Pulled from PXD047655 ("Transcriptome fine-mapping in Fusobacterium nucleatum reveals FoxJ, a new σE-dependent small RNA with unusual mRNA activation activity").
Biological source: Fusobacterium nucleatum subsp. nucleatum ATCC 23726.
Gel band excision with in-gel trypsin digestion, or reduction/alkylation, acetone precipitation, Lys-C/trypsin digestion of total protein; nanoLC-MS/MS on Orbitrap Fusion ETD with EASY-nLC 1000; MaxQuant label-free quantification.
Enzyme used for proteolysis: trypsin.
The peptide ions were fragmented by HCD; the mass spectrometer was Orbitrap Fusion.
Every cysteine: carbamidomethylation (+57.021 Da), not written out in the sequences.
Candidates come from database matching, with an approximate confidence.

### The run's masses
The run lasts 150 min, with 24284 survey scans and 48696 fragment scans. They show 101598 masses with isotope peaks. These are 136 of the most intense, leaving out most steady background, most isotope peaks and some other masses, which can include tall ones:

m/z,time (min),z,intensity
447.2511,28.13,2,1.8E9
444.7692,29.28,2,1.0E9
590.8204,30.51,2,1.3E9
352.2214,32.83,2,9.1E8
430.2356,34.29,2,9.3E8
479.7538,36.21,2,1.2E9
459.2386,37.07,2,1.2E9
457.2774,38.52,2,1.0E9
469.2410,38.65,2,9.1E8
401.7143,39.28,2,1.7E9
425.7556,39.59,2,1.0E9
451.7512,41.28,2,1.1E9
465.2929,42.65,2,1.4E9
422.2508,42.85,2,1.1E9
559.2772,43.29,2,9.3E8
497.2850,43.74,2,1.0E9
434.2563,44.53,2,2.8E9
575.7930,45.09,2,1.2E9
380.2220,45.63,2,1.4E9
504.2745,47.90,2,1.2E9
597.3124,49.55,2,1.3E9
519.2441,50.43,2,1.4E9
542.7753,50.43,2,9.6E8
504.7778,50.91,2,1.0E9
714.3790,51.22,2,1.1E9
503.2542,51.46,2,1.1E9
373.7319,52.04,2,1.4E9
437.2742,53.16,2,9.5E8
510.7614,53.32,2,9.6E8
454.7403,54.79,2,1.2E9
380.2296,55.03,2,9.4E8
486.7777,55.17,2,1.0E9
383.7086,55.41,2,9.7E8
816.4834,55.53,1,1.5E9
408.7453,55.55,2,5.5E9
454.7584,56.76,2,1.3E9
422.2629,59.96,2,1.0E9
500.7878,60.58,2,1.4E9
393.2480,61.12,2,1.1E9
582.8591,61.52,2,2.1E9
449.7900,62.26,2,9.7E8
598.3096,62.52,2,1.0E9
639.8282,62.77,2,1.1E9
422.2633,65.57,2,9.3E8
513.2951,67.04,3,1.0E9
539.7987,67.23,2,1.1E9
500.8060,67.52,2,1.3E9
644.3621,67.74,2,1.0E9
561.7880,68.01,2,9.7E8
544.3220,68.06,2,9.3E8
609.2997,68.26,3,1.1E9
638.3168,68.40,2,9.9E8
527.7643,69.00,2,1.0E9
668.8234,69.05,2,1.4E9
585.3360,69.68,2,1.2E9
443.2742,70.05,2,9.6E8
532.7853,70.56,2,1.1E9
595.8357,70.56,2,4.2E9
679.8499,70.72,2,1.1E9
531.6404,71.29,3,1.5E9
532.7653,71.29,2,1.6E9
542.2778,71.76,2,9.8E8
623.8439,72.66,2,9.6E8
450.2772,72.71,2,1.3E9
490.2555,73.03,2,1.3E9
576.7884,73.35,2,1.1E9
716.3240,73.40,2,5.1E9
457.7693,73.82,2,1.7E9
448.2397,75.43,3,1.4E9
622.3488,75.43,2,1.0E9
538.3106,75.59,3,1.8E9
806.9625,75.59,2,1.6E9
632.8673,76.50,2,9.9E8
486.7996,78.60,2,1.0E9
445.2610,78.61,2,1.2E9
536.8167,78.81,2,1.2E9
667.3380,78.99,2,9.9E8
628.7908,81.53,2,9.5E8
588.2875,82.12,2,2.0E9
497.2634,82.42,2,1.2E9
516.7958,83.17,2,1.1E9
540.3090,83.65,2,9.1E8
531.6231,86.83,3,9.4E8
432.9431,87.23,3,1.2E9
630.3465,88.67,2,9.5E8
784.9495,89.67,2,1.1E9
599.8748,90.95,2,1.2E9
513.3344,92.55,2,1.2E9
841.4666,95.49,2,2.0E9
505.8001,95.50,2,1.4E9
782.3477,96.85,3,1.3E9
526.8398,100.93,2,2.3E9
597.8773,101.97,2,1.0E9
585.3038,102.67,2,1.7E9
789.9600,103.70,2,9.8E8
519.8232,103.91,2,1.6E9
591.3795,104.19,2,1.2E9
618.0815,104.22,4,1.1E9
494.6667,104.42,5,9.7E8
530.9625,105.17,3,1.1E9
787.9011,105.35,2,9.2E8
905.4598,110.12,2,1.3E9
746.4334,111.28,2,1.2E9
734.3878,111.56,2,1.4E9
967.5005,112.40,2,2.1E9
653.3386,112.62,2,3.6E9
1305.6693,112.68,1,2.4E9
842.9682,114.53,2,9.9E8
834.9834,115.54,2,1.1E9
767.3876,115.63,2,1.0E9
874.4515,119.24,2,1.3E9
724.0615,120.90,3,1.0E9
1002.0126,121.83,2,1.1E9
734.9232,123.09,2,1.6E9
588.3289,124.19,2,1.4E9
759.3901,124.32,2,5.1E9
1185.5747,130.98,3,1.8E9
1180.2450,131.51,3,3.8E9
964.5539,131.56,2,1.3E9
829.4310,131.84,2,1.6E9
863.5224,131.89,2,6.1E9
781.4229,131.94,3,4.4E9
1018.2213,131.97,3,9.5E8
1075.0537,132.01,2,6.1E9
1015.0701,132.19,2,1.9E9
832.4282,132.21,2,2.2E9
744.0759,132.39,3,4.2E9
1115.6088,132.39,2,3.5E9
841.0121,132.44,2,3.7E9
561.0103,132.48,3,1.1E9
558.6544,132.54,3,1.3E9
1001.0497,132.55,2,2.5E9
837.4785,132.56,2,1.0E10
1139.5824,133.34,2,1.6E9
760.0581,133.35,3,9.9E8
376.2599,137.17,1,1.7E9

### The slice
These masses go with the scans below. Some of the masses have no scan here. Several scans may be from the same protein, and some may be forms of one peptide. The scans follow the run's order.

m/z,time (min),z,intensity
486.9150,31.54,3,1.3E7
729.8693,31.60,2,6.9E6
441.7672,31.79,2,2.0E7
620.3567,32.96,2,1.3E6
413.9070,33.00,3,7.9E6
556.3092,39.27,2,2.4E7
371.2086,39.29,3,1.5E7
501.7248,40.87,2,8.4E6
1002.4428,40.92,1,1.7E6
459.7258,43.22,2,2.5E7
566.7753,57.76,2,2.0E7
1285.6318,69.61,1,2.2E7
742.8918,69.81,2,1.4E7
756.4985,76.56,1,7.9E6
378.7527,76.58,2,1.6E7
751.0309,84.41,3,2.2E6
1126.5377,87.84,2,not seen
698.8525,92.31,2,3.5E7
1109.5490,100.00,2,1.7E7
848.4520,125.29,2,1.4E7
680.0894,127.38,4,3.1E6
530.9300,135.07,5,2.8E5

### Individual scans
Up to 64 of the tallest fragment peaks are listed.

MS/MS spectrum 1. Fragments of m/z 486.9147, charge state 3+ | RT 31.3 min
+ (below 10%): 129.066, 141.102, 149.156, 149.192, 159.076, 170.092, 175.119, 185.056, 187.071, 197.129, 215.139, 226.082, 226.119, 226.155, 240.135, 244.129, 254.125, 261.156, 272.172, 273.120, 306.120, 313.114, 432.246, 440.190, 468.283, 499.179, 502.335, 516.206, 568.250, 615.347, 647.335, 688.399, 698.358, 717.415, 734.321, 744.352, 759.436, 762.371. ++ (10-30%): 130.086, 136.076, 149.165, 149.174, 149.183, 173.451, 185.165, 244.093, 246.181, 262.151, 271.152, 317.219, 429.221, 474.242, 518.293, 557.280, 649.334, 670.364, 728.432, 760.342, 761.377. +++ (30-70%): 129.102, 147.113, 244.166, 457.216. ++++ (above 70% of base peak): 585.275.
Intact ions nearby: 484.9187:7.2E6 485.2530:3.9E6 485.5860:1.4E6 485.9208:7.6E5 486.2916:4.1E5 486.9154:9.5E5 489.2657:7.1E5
Fragment matches: 147.113 y1+, 246.181 y2+, 317.219 y3+, 518.293 y5+, 647.335 y6+, 761.377 y7+, 271.152 b2+, 457.216 b4+, 585.275 b5+, 698.358 b6+, 129.102 y1-H2O+, 130.086 y1-NH3+, 744.352 y7-NH3+, 429.221 y8-NH3++, 557.280 y10-H2O++, 254.125 b2-NH3+, 440.190 b4-NH3+, 568.250 b5-NH3+, 670.364 a6+, 159.076 int. GE-CO, 187.071 int. GE, 226.082 int. NE-H2O, 244.093 int. NE, 273.120 int. SNA
Interpretation: NRGEQINESNAVK
Assignment confidence: 0.99

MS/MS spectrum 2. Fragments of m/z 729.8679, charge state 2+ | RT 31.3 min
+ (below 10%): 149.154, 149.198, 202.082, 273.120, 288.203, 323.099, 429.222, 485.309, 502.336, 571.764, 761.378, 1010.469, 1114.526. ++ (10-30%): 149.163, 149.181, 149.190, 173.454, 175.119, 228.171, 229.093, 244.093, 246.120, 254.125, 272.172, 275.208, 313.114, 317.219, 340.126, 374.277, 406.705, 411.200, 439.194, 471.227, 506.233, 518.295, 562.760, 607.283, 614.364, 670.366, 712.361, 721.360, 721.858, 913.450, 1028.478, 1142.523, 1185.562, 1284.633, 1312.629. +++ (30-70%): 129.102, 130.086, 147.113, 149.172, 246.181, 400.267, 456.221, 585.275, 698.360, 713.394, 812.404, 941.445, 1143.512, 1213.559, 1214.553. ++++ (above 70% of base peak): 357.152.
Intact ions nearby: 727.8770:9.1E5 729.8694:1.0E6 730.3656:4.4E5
The same neutral mass as scan 1, in a different charge state and at about the same time. The peaks in common include that scan's b5+, b6+, y1+, y2+, y3+, y5+ and y7+.
Fragment matches: 147.113 y1+, 246.181 y2+, 317.219 y3+, 518.295 y5+, 761.378 y7+, 585.275 b5+, 698.360 b6+, 812.404 b7+, 406.705 b7++, 941.445 b8+, 471.227 b8++, 1028.478 b9+, 1142.523 b10+, 571.764 b10++, 1213.559 b11+, 607.283 b11++, 1312.629 b12+, 129.102 y1-H2O+, 130.086 y1-NH3+, 228.171 y2-H2O+, 429.222 y8-NH3++, 254.125 b2-NH3+, 1010.469 b9-H2O+, 506.233 b9-NH3++, 562.760 b10-H2O++, 670.366 a6+, 913.450 a8+, 1114.526 a10+, 1185.562 a11+, 1284.633 a12+, 721.360 precursor-NH3++, 273.120 int. SNA, 721.858 precursor-NH3++ iso1, 1214.553 b11+ iso1
Interpretation: NRGEQINESNAVK
Assignment confidence: 0.99

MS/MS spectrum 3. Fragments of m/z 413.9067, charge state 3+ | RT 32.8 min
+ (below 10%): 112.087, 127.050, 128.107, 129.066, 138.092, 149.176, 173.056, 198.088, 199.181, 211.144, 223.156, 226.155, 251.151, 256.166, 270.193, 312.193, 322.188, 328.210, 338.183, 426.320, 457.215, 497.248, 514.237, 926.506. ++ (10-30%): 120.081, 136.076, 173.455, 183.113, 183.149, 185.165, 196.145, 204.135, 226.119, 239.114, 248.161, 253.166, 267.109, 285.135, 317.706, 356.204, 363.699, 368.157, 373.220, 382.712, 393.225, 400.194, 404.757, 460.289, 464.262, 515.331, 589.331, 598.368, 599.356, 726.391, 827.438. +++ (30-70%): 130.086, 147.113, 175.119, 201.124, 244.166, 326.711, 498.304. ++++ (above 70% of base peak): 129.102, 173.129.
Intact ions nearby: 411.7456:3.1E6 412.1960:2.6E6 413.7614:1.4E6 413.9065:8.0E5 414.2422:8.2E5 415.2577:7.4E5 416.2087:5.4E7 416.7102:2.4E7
Fragment matches: 147.113 y1+, 460.289 y4+, 589.331 y5+, 726.391 y6+, 363.699 y6++, 827.438 y7+, 926.506 y8+, 201.124 b2+, 129.102 y1-H2O+, 130.086 y1-NH3+, 183.113 b2-H2O+, 173.129 a2+, 338.183 int. VTH, 368.157 int. THE
Interpretation: ISIVTHEANKK
Assignment confidence: 0.99

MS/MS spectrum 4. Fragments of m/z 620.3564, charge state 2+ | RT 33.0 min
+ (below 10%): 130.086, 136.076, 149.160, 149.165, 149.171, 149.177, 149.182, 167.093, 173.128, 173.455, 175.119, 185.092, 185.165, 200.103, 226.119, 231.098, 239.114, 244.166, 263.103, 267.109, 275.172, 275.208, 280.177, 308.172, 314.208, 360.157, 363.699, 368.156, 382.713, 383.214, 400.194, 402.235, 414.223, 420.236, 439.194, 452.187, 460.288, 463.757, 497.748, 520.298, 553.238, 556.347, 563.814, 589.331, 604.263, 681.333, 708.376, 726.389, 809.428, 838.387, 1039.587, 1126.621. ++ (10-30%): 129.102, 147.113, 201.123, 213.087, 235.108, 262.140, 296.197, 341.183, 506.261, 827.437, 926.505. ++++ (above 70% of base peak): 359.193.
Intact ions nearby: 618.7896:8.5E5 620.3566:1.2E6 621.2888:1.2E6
The same neutral mass as scan 3, in a different charge state and at about the same time. The peaks in common include scan 3's b2+, y1+, y4+, y5+, y6+, y6++, y7+ and y8+.
Fragment matches: 147.113 y1+, 275.208 y2+, 460.288 y4+, 589.331 y5+, 726.389 y6+, 363.699 y6++, 827.437 y7+, 414.223 y7++, 926.505 y8+, 463.757 y8++, 1039.587 y9+, 520.298 y9++, 1126.621 y10+, 563.814 y10++, 201.123 b2+, 314.208 b3+, 129.102 y1-H2O+, 130.086 y1-NH3+, 708.376 y6-H2O+, 809.428 y7-H2O+, 296.197 b3-H2O+, 173.128 a2+, 368.156 int. THE, 439.194 int. THEA, 452.187 int. HEAN
Interpretation: ISIVTHEANKK
Assignment confidence: 0.99

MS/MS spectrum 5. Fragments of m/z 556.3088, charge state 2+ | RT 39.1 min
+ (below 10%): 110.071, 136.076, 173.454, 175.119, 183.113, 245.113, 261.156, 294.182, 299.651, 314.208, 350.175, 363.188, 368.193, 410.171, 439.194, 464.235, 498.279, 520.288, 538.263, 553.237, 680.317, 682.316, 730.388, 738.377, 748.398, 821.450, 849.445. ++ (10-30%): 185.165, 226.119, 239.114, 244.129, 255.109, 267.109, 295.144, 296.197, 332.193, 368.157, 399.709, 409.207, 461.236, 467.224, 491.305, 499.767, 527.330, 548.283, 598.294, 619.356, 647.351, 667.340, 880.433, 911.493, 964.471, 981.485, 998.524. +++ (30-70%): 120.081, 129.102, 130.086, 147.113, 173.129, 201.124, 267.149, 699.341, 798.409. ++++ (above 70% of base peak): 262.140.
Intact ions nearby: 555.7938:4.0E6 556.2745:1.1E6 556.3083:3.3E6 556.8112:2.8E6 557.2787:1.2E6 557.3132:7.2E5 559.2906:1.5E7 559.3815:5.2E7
Against scan 4, this peptide measures about 128.10 Da lighter. The peaks in common include that scan's b2+, b3+ and y1+. Shifted by that mass, divided by the ion's charge: scan 4's y4+ to 332.193 (y3+ here), y5+ to 461.236 (y4+ here), y6+ to 598.294 (y5+ here), y6++ to 299.651 (y5++ here), y7+ to 699.341 (y6+ here).
Fragment matches: 147.113 y1+, 261.156 y2+, 332.193 y3+, 461.236 y4+, 598.294 y5+, 299.651 y5++, 699.341 y6+, 350.175 y6++, 798.409 y7+, 399.709 y7++, 911.493 y8+, 998.524 y9+, 499.767 y9++, 201.124 b2+, 314.208 b3+, 129.102 y1-H2O+, 130.086 y1-NH3+, 244.129 y2-NH3+, 682.316 y6-NH3+, 183.113 b2-H2O+, 296.197 b3-H2O+, 173.129 a2+, 239.114 int. TH, 267.109 int. HE, 368.157 int. THE, 439.194 int. THEA, 467.224 int. VTHE, 110.071 imm. H
Interpretation: ISIVTHEANK
Assignment confidence: 0.99
Likely interfering peptide: DRIYVTTDK (2+, m/z 555.79): 262.140 y2+, 363.188 y3+, 464.235 y4+, 548.283 b4+, 647.351 b5+, 748.398 b6+, 849.445 b7+, 964.471 b8+

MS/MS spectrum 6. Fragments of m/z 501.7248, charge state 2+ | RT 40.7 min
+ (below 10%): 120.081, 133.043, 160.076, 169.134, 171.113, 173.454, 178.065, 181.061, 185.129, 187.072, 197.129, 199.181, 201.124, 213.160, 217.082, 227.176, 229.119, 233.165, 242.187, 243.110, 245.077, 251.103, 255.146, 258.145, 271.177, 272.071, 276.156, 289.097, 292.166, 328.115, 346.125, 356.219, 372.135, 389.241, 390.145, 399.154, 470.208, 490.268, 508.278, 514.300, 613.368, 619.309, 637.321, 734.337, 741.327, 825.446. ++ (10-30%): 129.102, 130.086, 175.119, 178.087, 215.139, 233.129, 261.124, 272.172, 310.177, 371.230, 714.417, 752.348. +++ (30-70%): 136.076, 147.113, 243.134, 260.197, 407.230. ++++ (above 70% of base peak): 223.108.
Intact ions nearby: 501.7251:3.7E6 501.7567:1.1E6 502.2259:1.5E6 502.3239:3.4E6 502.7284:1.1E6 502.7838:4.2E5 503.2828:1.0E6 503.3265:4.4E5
Fragment matches: 147.113 y1+, 310.177 y2+, 407.230 y3+, 508.278 y4+, 637.321 y5+, 752.348 y6+, 251.103 b2+, 129.102 y1-H2O+, 130.086 y1-NH3+, 292.166 y2-H2O+, 490.268 y4-H2O+, 619.309 y5-H2O+, 734.337 y6-H2O+, 223.108 a2+, 217.082 int. DE-CO, 233.129 int. PY-CO, 245.077 int. DE, 261.124 int. PY, 328.115 int. DET-H2O, 346.125 int. DET, 136.076 imm. Y
Interpretation: SYDETPYK
Assignment confidence: 0.99
Likely interfering peptide: CQTVIEPR (2+, m/z 501.76): 175.119 y1+, 272.172 y2+, 289.097 b2+, 390.145 b3+, 514.300 y4+, 613.368 y5+, 714.417 y6+

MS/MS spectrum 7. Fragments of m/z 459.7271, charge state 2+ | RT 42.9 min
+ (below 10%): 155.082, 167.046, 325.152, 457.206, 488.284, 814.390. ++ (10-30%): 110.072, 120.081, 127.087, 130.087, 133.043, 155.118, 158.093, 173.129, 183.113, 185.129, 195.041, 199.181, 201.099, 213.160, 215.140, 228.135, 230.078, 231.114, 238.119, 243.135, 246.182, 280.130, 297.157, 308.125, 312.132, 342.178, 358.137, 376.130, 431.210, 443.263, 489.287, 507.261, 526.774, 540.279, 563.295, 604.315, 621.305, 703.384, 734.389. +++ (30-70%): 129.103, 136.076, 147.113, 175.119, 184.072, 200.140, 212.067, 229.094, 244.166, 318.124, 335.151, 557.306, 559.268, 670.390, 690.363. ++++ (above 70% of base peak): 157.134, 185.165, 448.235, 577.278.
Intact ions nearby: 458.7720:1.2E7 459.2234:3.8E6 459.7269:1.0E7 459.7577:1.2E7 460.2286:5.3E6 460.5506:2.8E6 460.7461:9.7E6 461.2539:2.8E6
Fragment matches: 175.119 y1+, 335.151 y2+, 448.235 y3+, 577.278 y4+, 690.363 y5+, 229.094 b2+, 342.178 b3+, 158.093 y1-NH3+, 318.124 y2-NH3+, 431.210 y3-NH3+, 559.268 y4-H2O+, 212.067 b2-NH3+, 325.152 b3-NH3+, 201.099 a2+, 133.043 imm. C(cam)
Interpretation: NNIEICR
Assignment confidence: 0.99

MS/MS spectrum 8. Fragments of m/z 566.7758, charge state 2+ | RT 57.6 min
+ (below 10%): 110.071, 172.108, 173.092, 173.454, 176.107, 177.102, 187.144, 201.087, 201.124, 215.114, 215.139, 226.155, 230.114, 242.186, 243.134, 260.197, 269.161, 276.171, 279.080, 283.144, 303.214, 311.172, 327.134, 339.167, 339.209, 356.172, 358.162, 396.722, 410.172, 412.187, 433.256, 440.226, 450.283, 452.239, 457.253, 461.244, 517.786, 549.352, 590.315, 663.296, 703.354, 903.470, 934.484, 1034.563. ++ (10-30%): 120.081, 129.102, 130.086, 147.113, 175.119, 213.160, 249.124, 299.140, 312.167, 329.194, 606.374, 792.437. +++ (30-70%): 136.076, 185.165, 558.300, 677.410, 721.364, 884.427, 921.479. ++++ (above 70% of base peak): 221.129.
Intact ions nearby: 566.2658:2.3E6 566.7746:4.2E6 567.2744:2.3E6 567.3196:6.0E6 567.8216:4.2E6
Fragment matches: 175.119 y1+, 329.194 y3+, 457.253 y4+, 558.300 y5+, 721.364 y6+, 884.427 y7+, 249.124 b2+, 412.187 b3+, 215.114 y2-NH3+, 312.167 y3-NH3+, 440.226 y4-NH3+, 703.354 y6-H2O+, 221.129 a2+, 230.114 int. TQ, 299.140 int. YY-CO, 327.134 int. YY, 120.081 imm. F, 136.076 imm. Y
Interpretation: TFYYTQPGR
Assignment confidence: 0.99
Likely interfering peptide: VLEDAGVFKR (2+, m/z 567.32): 213.160 b2+, 303.214 y2+, 450.283 y3+, 549.352 y4+, 606.374 y5+, 677.410 y6+, 792.437 y7+, 921.479 y8+, 1034.563 y9+

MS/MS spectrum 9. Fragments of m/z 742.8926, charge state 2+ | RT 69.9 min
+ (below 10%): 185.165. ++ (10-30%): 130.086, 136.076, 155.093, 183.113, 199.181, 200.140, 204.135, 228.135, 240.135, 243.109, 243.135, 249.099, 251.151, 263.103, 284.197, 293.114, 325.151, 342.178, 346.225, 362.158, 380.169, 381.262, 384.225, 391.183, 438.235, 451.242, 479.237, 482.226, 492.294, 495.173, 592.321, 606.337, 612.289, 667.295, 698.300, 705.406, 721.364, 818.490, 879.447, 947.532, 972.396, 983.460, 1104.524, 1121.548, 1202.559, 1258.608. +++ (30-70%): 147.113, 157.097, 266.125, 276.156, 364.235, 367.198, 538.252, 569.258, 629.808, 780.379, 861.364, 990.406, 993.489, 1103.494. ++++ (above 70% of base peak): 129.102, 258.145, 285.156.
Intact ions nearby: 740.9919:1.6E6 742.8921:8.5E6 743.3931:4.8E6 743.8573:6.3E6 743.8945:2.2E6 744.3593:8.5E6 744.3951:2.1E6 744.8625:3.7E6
Fragment matches: 147.113 y1+, 276.156 y2+, 391.183 y3+, 538.252 y4+, 667.295 y5+, 780.379 y6+, 879.447 y7+, 993.489 y8+, 1121.548 y9+, 1258.608 y10+, 629.808 y10++, 364.235 b3+, 492.294 b4+, 606.337 b5+, 705.406 b6+, 818.490 b7+, 947.532 b8+, 129.102 y1-H2O+, 130.086 y1-NH3+, 258.145 y2-H2O+, 1104.524 y9-NH3+, 346.225 b3-H2O+, 199.181 a2+, 243.109 int. QN, 243.135 int. LE, 251.151 int. IH, 263.103 int. FD, 266.125 int. HQ, 342.178 int. QNV, 380.169 int. HQN, 479.237 int. HQNV
Interpretation: LIHQNVLEFDEK
Assignment confidence: 0.99
Likely interfering peptide: GVQVIEYESDYGK (2+, m/z 743.86): 157.097 b2+, 204.135 y2+, 285.156 b3+, 367.198 y3+, 384.225 b4+, 482.226 y4+, 569.258 y5+, 698.300 y6+, 861.364 y7+, 990.406 y8+, 1103.494 y9+, 1202.559 y10+

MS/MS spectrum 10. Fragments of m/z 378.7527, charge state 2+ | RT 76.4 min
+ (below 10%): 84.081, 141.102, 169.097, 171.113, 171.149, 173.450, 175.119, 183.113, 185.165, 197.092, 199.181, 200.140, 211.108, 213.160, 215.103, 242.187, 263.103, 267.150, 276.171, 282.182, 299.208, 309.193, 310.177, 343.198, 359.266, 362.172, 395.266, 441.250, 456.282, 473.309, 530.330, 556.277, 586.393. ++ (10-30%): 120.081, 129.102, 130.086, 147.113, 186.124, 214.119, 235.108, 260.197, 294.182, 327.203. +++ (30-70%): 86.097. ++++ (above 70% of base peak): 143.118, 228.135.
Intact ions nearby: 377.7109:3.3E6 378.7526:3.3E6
Fragment matches: 147.113 y1+, 260.197 y2+, 359.266 y3+, 473.309 y4+, 586.393 y5+, 171.113 b2+, 129.102 y1-H2O+, 130.086 y1-NH3+, 242.187 y2-H2O+, 456.282 y4-NH3+, 143.118 a2+, 185.165 int. VI-CO, 186.124 int. NV-CO, 200.140 int. LN-CO, 213.160 int. VI, 214.119 int. NV, 228.135 int. LN, 327.203 int. LNV, 84.081 imm. K-NH3, 86.097 imm. L/I
Interpretation: GILNVIK
Assignment confidence: 0.98

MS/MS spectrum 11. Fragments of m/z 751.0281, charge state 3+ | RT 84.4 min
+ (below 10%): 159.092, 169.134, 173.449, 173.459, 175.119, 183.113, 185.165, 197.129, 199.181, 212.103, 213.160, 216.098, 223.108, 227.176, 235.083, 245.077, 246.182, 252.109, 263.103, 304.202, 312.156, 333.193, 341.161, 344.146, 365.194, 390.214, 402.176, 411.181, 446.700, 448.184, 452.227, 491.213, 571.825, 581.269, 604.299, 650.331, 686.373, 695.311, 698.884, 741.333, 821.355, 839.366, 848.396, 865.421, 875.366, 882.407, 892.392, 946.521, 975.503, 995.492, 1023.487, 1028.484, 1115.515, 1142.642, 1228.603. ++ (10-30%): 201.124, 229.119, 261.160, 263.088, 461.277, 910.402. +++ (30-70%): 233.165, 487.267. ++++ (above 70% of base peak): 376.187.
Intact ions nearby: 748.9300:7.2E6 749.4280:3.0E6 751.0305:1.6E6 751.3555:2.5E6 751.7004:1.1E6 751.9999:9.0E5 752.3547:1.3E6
Fragment matches: 333.193 y2+, 390.214 y3+, 487.267 y4+, 650.331 y5+, 865.421 y7+, 1028.484 y8+, 1115.515 y9+, 1228.603 y10+, 252.109 b2+, 365.194 b3+, 452.227 b4+, 581.269 b5+, 695.311 b6+, 839.366 b8+, 910.402 b9+, 1023.487 b10+, 848.396 y7-NH3+, 235.083 b2-NH3+, 821.355 b8-H2O+, 411.181 b8-H2O++, 892.392 b9-H2O+, 446.700 b9-H2O++, 882.407 a9+, 995.492 a10+, 183.113 int. LS-H2O, 199.181 int. IL-CO, 201.124 int. LS, 216.098 int. NT, 227.176 int. IL, 341.161 int. PGW, 159.092 imm. W
Interpretation: NHLSENGSAILSYNTYPGWK
Assignment confidence: 0.99

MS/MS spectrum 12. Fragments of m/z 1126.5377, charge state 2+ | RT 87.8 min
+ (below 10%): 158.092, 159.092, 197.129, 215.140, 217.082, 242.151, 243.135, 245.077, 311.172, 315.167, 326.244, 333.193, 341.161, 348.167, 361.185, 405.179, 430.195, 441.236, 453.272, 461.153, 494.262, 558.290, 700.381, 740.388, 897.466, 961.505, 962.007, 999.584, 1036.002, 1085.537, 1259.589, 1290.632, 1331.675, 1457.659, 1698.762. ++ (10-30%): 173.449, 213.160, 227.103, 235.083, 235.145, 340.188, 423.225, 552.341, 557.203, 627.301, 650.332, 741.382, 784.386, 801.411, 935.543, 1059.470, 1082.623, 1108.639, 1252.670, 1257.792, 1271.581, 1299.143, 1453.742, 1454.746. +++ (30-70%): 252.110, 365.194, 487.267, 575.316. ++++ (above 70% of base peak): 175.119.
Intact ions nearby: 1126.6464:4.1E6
Against scan 11, the neutral mass is about 1.00 Da heavier. The peaks in common include scan 11's b2+, b3+, y2+, y4+ and y5+.
Fragment matches: 333.193 y2+, 487.267 y4+, 650.332 y5+, 252.110 b2+, 365.194 b3+, 741.382 y13-H2O++, 235.083 b2-NH3+, 348.167 b3-NH3+, 341.161 int. PGW, 159.092 imm. W
Interpretation: NHLSEN[Deamidated]GSAILSYNTYPGWK
Assignment confidence: 0.80

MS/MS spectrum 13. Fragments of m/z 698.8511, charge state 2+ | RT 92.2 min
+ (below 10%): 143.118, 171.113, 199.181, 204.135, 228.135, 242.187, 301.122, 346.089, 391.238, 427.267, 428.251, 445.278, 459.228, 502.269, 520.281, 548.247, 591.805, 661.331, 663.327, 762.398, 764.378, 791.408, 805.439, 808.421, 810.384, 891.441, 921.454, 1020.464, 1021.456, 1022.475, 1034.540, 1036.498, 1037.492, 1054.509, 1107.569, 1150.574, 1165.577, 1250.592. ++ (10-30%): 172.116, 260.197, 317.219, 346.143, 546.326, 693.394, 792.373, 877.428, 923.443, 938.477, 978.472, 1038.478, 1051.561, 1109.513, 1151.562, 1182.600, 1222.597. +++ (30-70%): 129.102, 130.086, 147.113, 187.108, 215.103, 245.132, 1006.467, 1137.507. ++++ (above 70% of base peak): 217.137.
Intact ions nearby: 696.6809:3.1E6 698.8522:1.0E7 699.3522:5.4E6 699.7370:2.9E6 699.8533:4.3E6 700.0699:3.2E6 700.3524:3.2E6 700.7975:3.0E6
Fragment matches: 147.113 y1+, 260.197 y2+, 391.238 y3+, 520.281 y4+, 791.408 y6+, 938.477 y7+, 1051.561 y8+, 1182.600 y9+, 591.805 y9++, 215.103 b2+, 346.143 b3+, 459.228 b4+, 762.398 b6+, 877.428 b7+, 1006.467 b8+, 1137.507 b9+, 1250.592 b10+, 129.102 y1-H2O+, 130.086 y1-NH3+, 242.187 y2-H2O+, 502.269 y4-H2O+, 921.454 y7-NH3+, 1034.540 y8-NH3+, 1165.577 y9-NH3+, 187.108 a2+, 978.472 a8+, 1109.513 a9+, 1222.597 a10+, 217.137 int. ML-CO, 245.132 int. ML, 548.247 int. FRDE
Interpretation: DVMLFRDEMLK
Assignment confidence: 0.99

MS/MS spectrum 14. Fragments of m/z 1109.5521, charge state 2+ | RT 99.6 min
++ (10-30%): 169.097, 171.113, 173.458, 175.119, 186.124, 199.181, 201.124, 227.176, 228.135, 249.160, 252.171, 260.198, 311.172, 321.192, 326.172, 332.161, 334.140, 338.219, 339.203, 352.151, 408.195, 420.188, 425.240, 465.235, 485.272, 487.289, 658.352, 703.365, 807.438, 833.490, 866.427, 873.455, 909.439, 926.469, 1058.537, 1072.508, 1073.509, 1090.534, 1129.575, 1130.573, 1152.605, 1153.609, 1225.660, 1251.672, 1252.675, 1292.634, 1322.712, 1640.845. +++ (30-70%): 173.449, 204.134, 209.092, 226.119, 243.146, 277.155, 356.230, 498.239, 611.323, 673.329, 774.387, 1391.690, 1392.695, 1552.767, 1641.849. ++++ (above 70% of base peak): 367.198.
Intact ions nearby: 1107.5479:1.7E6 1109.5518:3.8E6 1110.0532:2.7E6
Fragment matches: 204.134 y2+, 367.198 y3+, 498.239 y4+, 611.323 y5+, 774.387 y6+, 873.455 y7+, 1058.537 y9+, 1129.575 y10+, 1292.634 y11+, 243.146 b2+, 356.230 b3+, 485.272 b4+, 926.469 b8+, 673.329 b12++, 186.124 y2-H2O+, 226.119 b2-NH3+, 338.219 b3-H2O+, 339.203 b3-NH3+, 909.439 b8-NH3+, 1072.508 b9-NH3+, 171.113 int. AV, 249.160 int. YL-CO, 277.155 int. YL, 408.195 int. YLM, 420.188 int. YANA, 1073.509 b9-NH3+ iso1, 1130.573 y10+ iso1
Interpretation: NKLENNNVYANAVYLMYGK
Assignment confidence: 0.99

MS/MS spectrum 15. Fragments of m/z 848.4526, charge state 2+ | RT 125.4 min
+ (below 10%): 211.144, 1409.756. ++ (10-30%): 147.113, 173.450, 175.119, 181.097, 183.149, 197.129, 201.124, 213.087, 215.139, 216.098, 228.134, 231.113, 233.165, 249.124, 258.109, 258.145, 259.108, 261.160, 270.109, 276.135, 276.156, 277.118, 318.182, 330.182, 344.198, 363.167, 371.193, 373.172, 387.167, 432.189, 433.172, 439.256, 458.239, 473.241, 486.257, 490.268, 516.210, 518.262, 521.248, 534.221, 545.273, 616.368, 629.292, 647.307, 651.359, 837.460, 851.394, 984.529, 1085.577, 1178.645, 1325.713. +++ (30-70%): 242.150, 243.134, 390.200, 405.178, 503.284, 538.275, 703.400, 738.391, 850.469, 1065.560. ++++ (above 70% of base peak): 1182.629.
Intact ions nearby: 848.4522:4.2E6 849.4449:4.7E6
Fragment matches: 147.113 y1+, 276.156 y2+, 390.200 y3+, 503.284 y4+, 616.368 y5+, 703.400 y6+, 850.469 y7+, 1065.560 y9+, 1178.645 y10+, 1325.713 y11+, 242.150 b3+, 371.193 b4+, 518.262 b5+, 258.145 y2-H2O+, 373.172 y3-NH3+, 486.257 y4-NH3+, 490.268 a5+, 363.167 int. SQF
Interpretation: GAIEFLSQFSILNEK
Assignment confidence: 0.99

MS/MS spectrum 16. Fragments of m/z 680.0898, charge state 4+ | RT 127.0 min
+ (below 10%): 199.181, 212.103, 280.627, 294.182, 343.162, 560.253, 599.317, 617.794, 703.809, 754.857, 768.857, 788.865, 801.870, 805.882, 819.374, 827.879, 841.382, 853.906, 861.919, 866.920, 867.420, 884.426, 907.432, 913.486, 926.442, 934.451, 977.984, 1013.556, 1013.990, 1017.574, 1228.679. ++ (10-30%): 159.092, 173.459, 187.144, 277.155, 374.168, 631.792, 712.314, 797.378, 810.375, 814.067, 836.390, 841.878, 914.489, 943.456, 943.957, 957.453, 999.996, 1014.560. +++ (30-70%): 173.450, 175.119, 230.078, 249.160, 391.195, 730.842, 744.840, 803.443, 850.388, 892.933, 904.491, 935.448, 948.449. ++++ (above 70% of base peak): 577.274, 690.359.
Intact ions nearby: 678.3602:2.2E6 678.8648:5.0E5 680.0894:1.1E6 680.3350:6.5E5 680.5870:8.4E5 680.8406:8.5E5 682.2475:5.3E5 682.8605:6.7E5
Fragment matches: none
Interpretation: unknown

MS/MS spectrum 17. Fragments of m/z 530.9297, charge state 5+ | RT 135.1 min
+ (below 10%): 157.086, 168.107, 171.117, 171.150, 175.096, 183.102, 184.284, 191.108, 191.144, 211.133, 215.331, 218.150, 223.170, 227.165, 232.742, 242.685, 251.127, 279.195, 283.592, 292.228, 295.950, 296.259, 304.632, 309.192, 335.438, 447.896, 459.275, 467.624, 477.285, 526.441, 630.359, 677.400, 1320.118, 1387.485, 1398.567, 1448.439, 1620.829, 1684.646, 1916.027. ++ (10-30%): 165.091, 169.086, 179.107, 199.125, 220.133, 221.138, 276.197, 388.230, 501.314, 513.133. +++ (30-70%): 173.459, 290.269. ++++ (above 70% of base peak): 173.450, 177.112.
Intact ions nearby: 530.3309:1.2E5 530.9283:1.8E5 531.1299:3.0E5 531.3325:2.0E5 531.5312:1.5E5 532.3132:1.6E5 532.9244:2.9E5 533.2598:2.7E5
Fragment matches: none
Interpretation: unknown

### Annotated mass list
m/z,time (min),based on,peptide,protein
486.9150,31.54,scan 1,NRGEQINESNAVK,Methyltransferase domain protein (D5RBN9)
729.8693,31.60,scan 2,NRGEQINESNAVK,Methyltransferase domain protein (D5RBN9)
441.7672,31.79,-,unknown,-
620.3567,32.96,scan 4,ISIVTHEANKK,Methyltransferase domain protein (D5RBN9)
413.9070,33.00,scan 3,ISIVTHEANKK,Methyltransferase domain protein (D5RBN9)
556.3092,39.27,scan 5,ISIVTHEANK,Methyltransferase domain protein (D5RBN9)
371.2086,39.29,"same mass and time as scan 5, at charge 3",ISIVTHEANK,Methyltransferase domain protein (D5RBN9)
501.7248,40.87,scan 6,SYDETPYK,Methyltransferase domain protein (D5RBN9)
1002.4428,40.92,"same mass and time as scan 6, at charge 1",SYDETPYK,Methyltransferase domain protein (D5RBN9)
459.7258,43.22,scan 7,NNIEICR,Methyltransferase domain protein (D5RBN9)
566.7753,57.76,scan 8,TFYYTQPGR,Methyltransferase domain protein (D5RBN9)
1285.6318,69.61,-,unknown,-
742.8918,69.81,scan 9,LIHQNVLEFDEK,Methyltransferase domain protein (D5RBN9)
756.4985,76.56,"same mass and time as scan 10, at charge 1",GILNVIK,Methyltransferase domain protein (D5RBN9)
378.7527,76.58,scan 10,GILNVIK,Methyltransferase domain protein (D5RBN9)
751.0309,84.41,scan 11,NHLSENGSAILSYNTYPGWK,Methyltransferase domain protein (D5RBN9)
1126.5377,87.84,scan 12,NHLSEN[Deamidated]GSAILSYNTYPGWK (uncertain),"Methyltransferase domain protein (D5RBN9), if the peptide is right"
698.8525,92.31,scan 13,DVMLFRDEMLK,Methyltransferase domain protein (D5RBN9)
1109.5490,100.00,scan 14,NKLENNNVYANAVYLMYGK,Methyltransferase domain protein (D5RBN9)
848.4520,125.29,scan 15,GAIEFLSQFSILNEK,Methyltransferase domain protein (D5RBN9)
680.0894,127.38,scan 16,unknown,-
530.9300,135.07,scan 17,unknown,-

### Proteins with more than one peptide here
- Scans 1, 2, 3, 4, 5, 6, 7, 8, 9, 10, 11, 13, 14 and 15: 12 peptides of Methyltransferase domain protein (HMPREF0397_0624, D5RBN9). These scans cover residues 16-23, 26-34, 104-115, 138-164, 171-194, 198-212, 302-312, 382-400 and 501-507 of its 517 residues. Scan 12 may belong here too.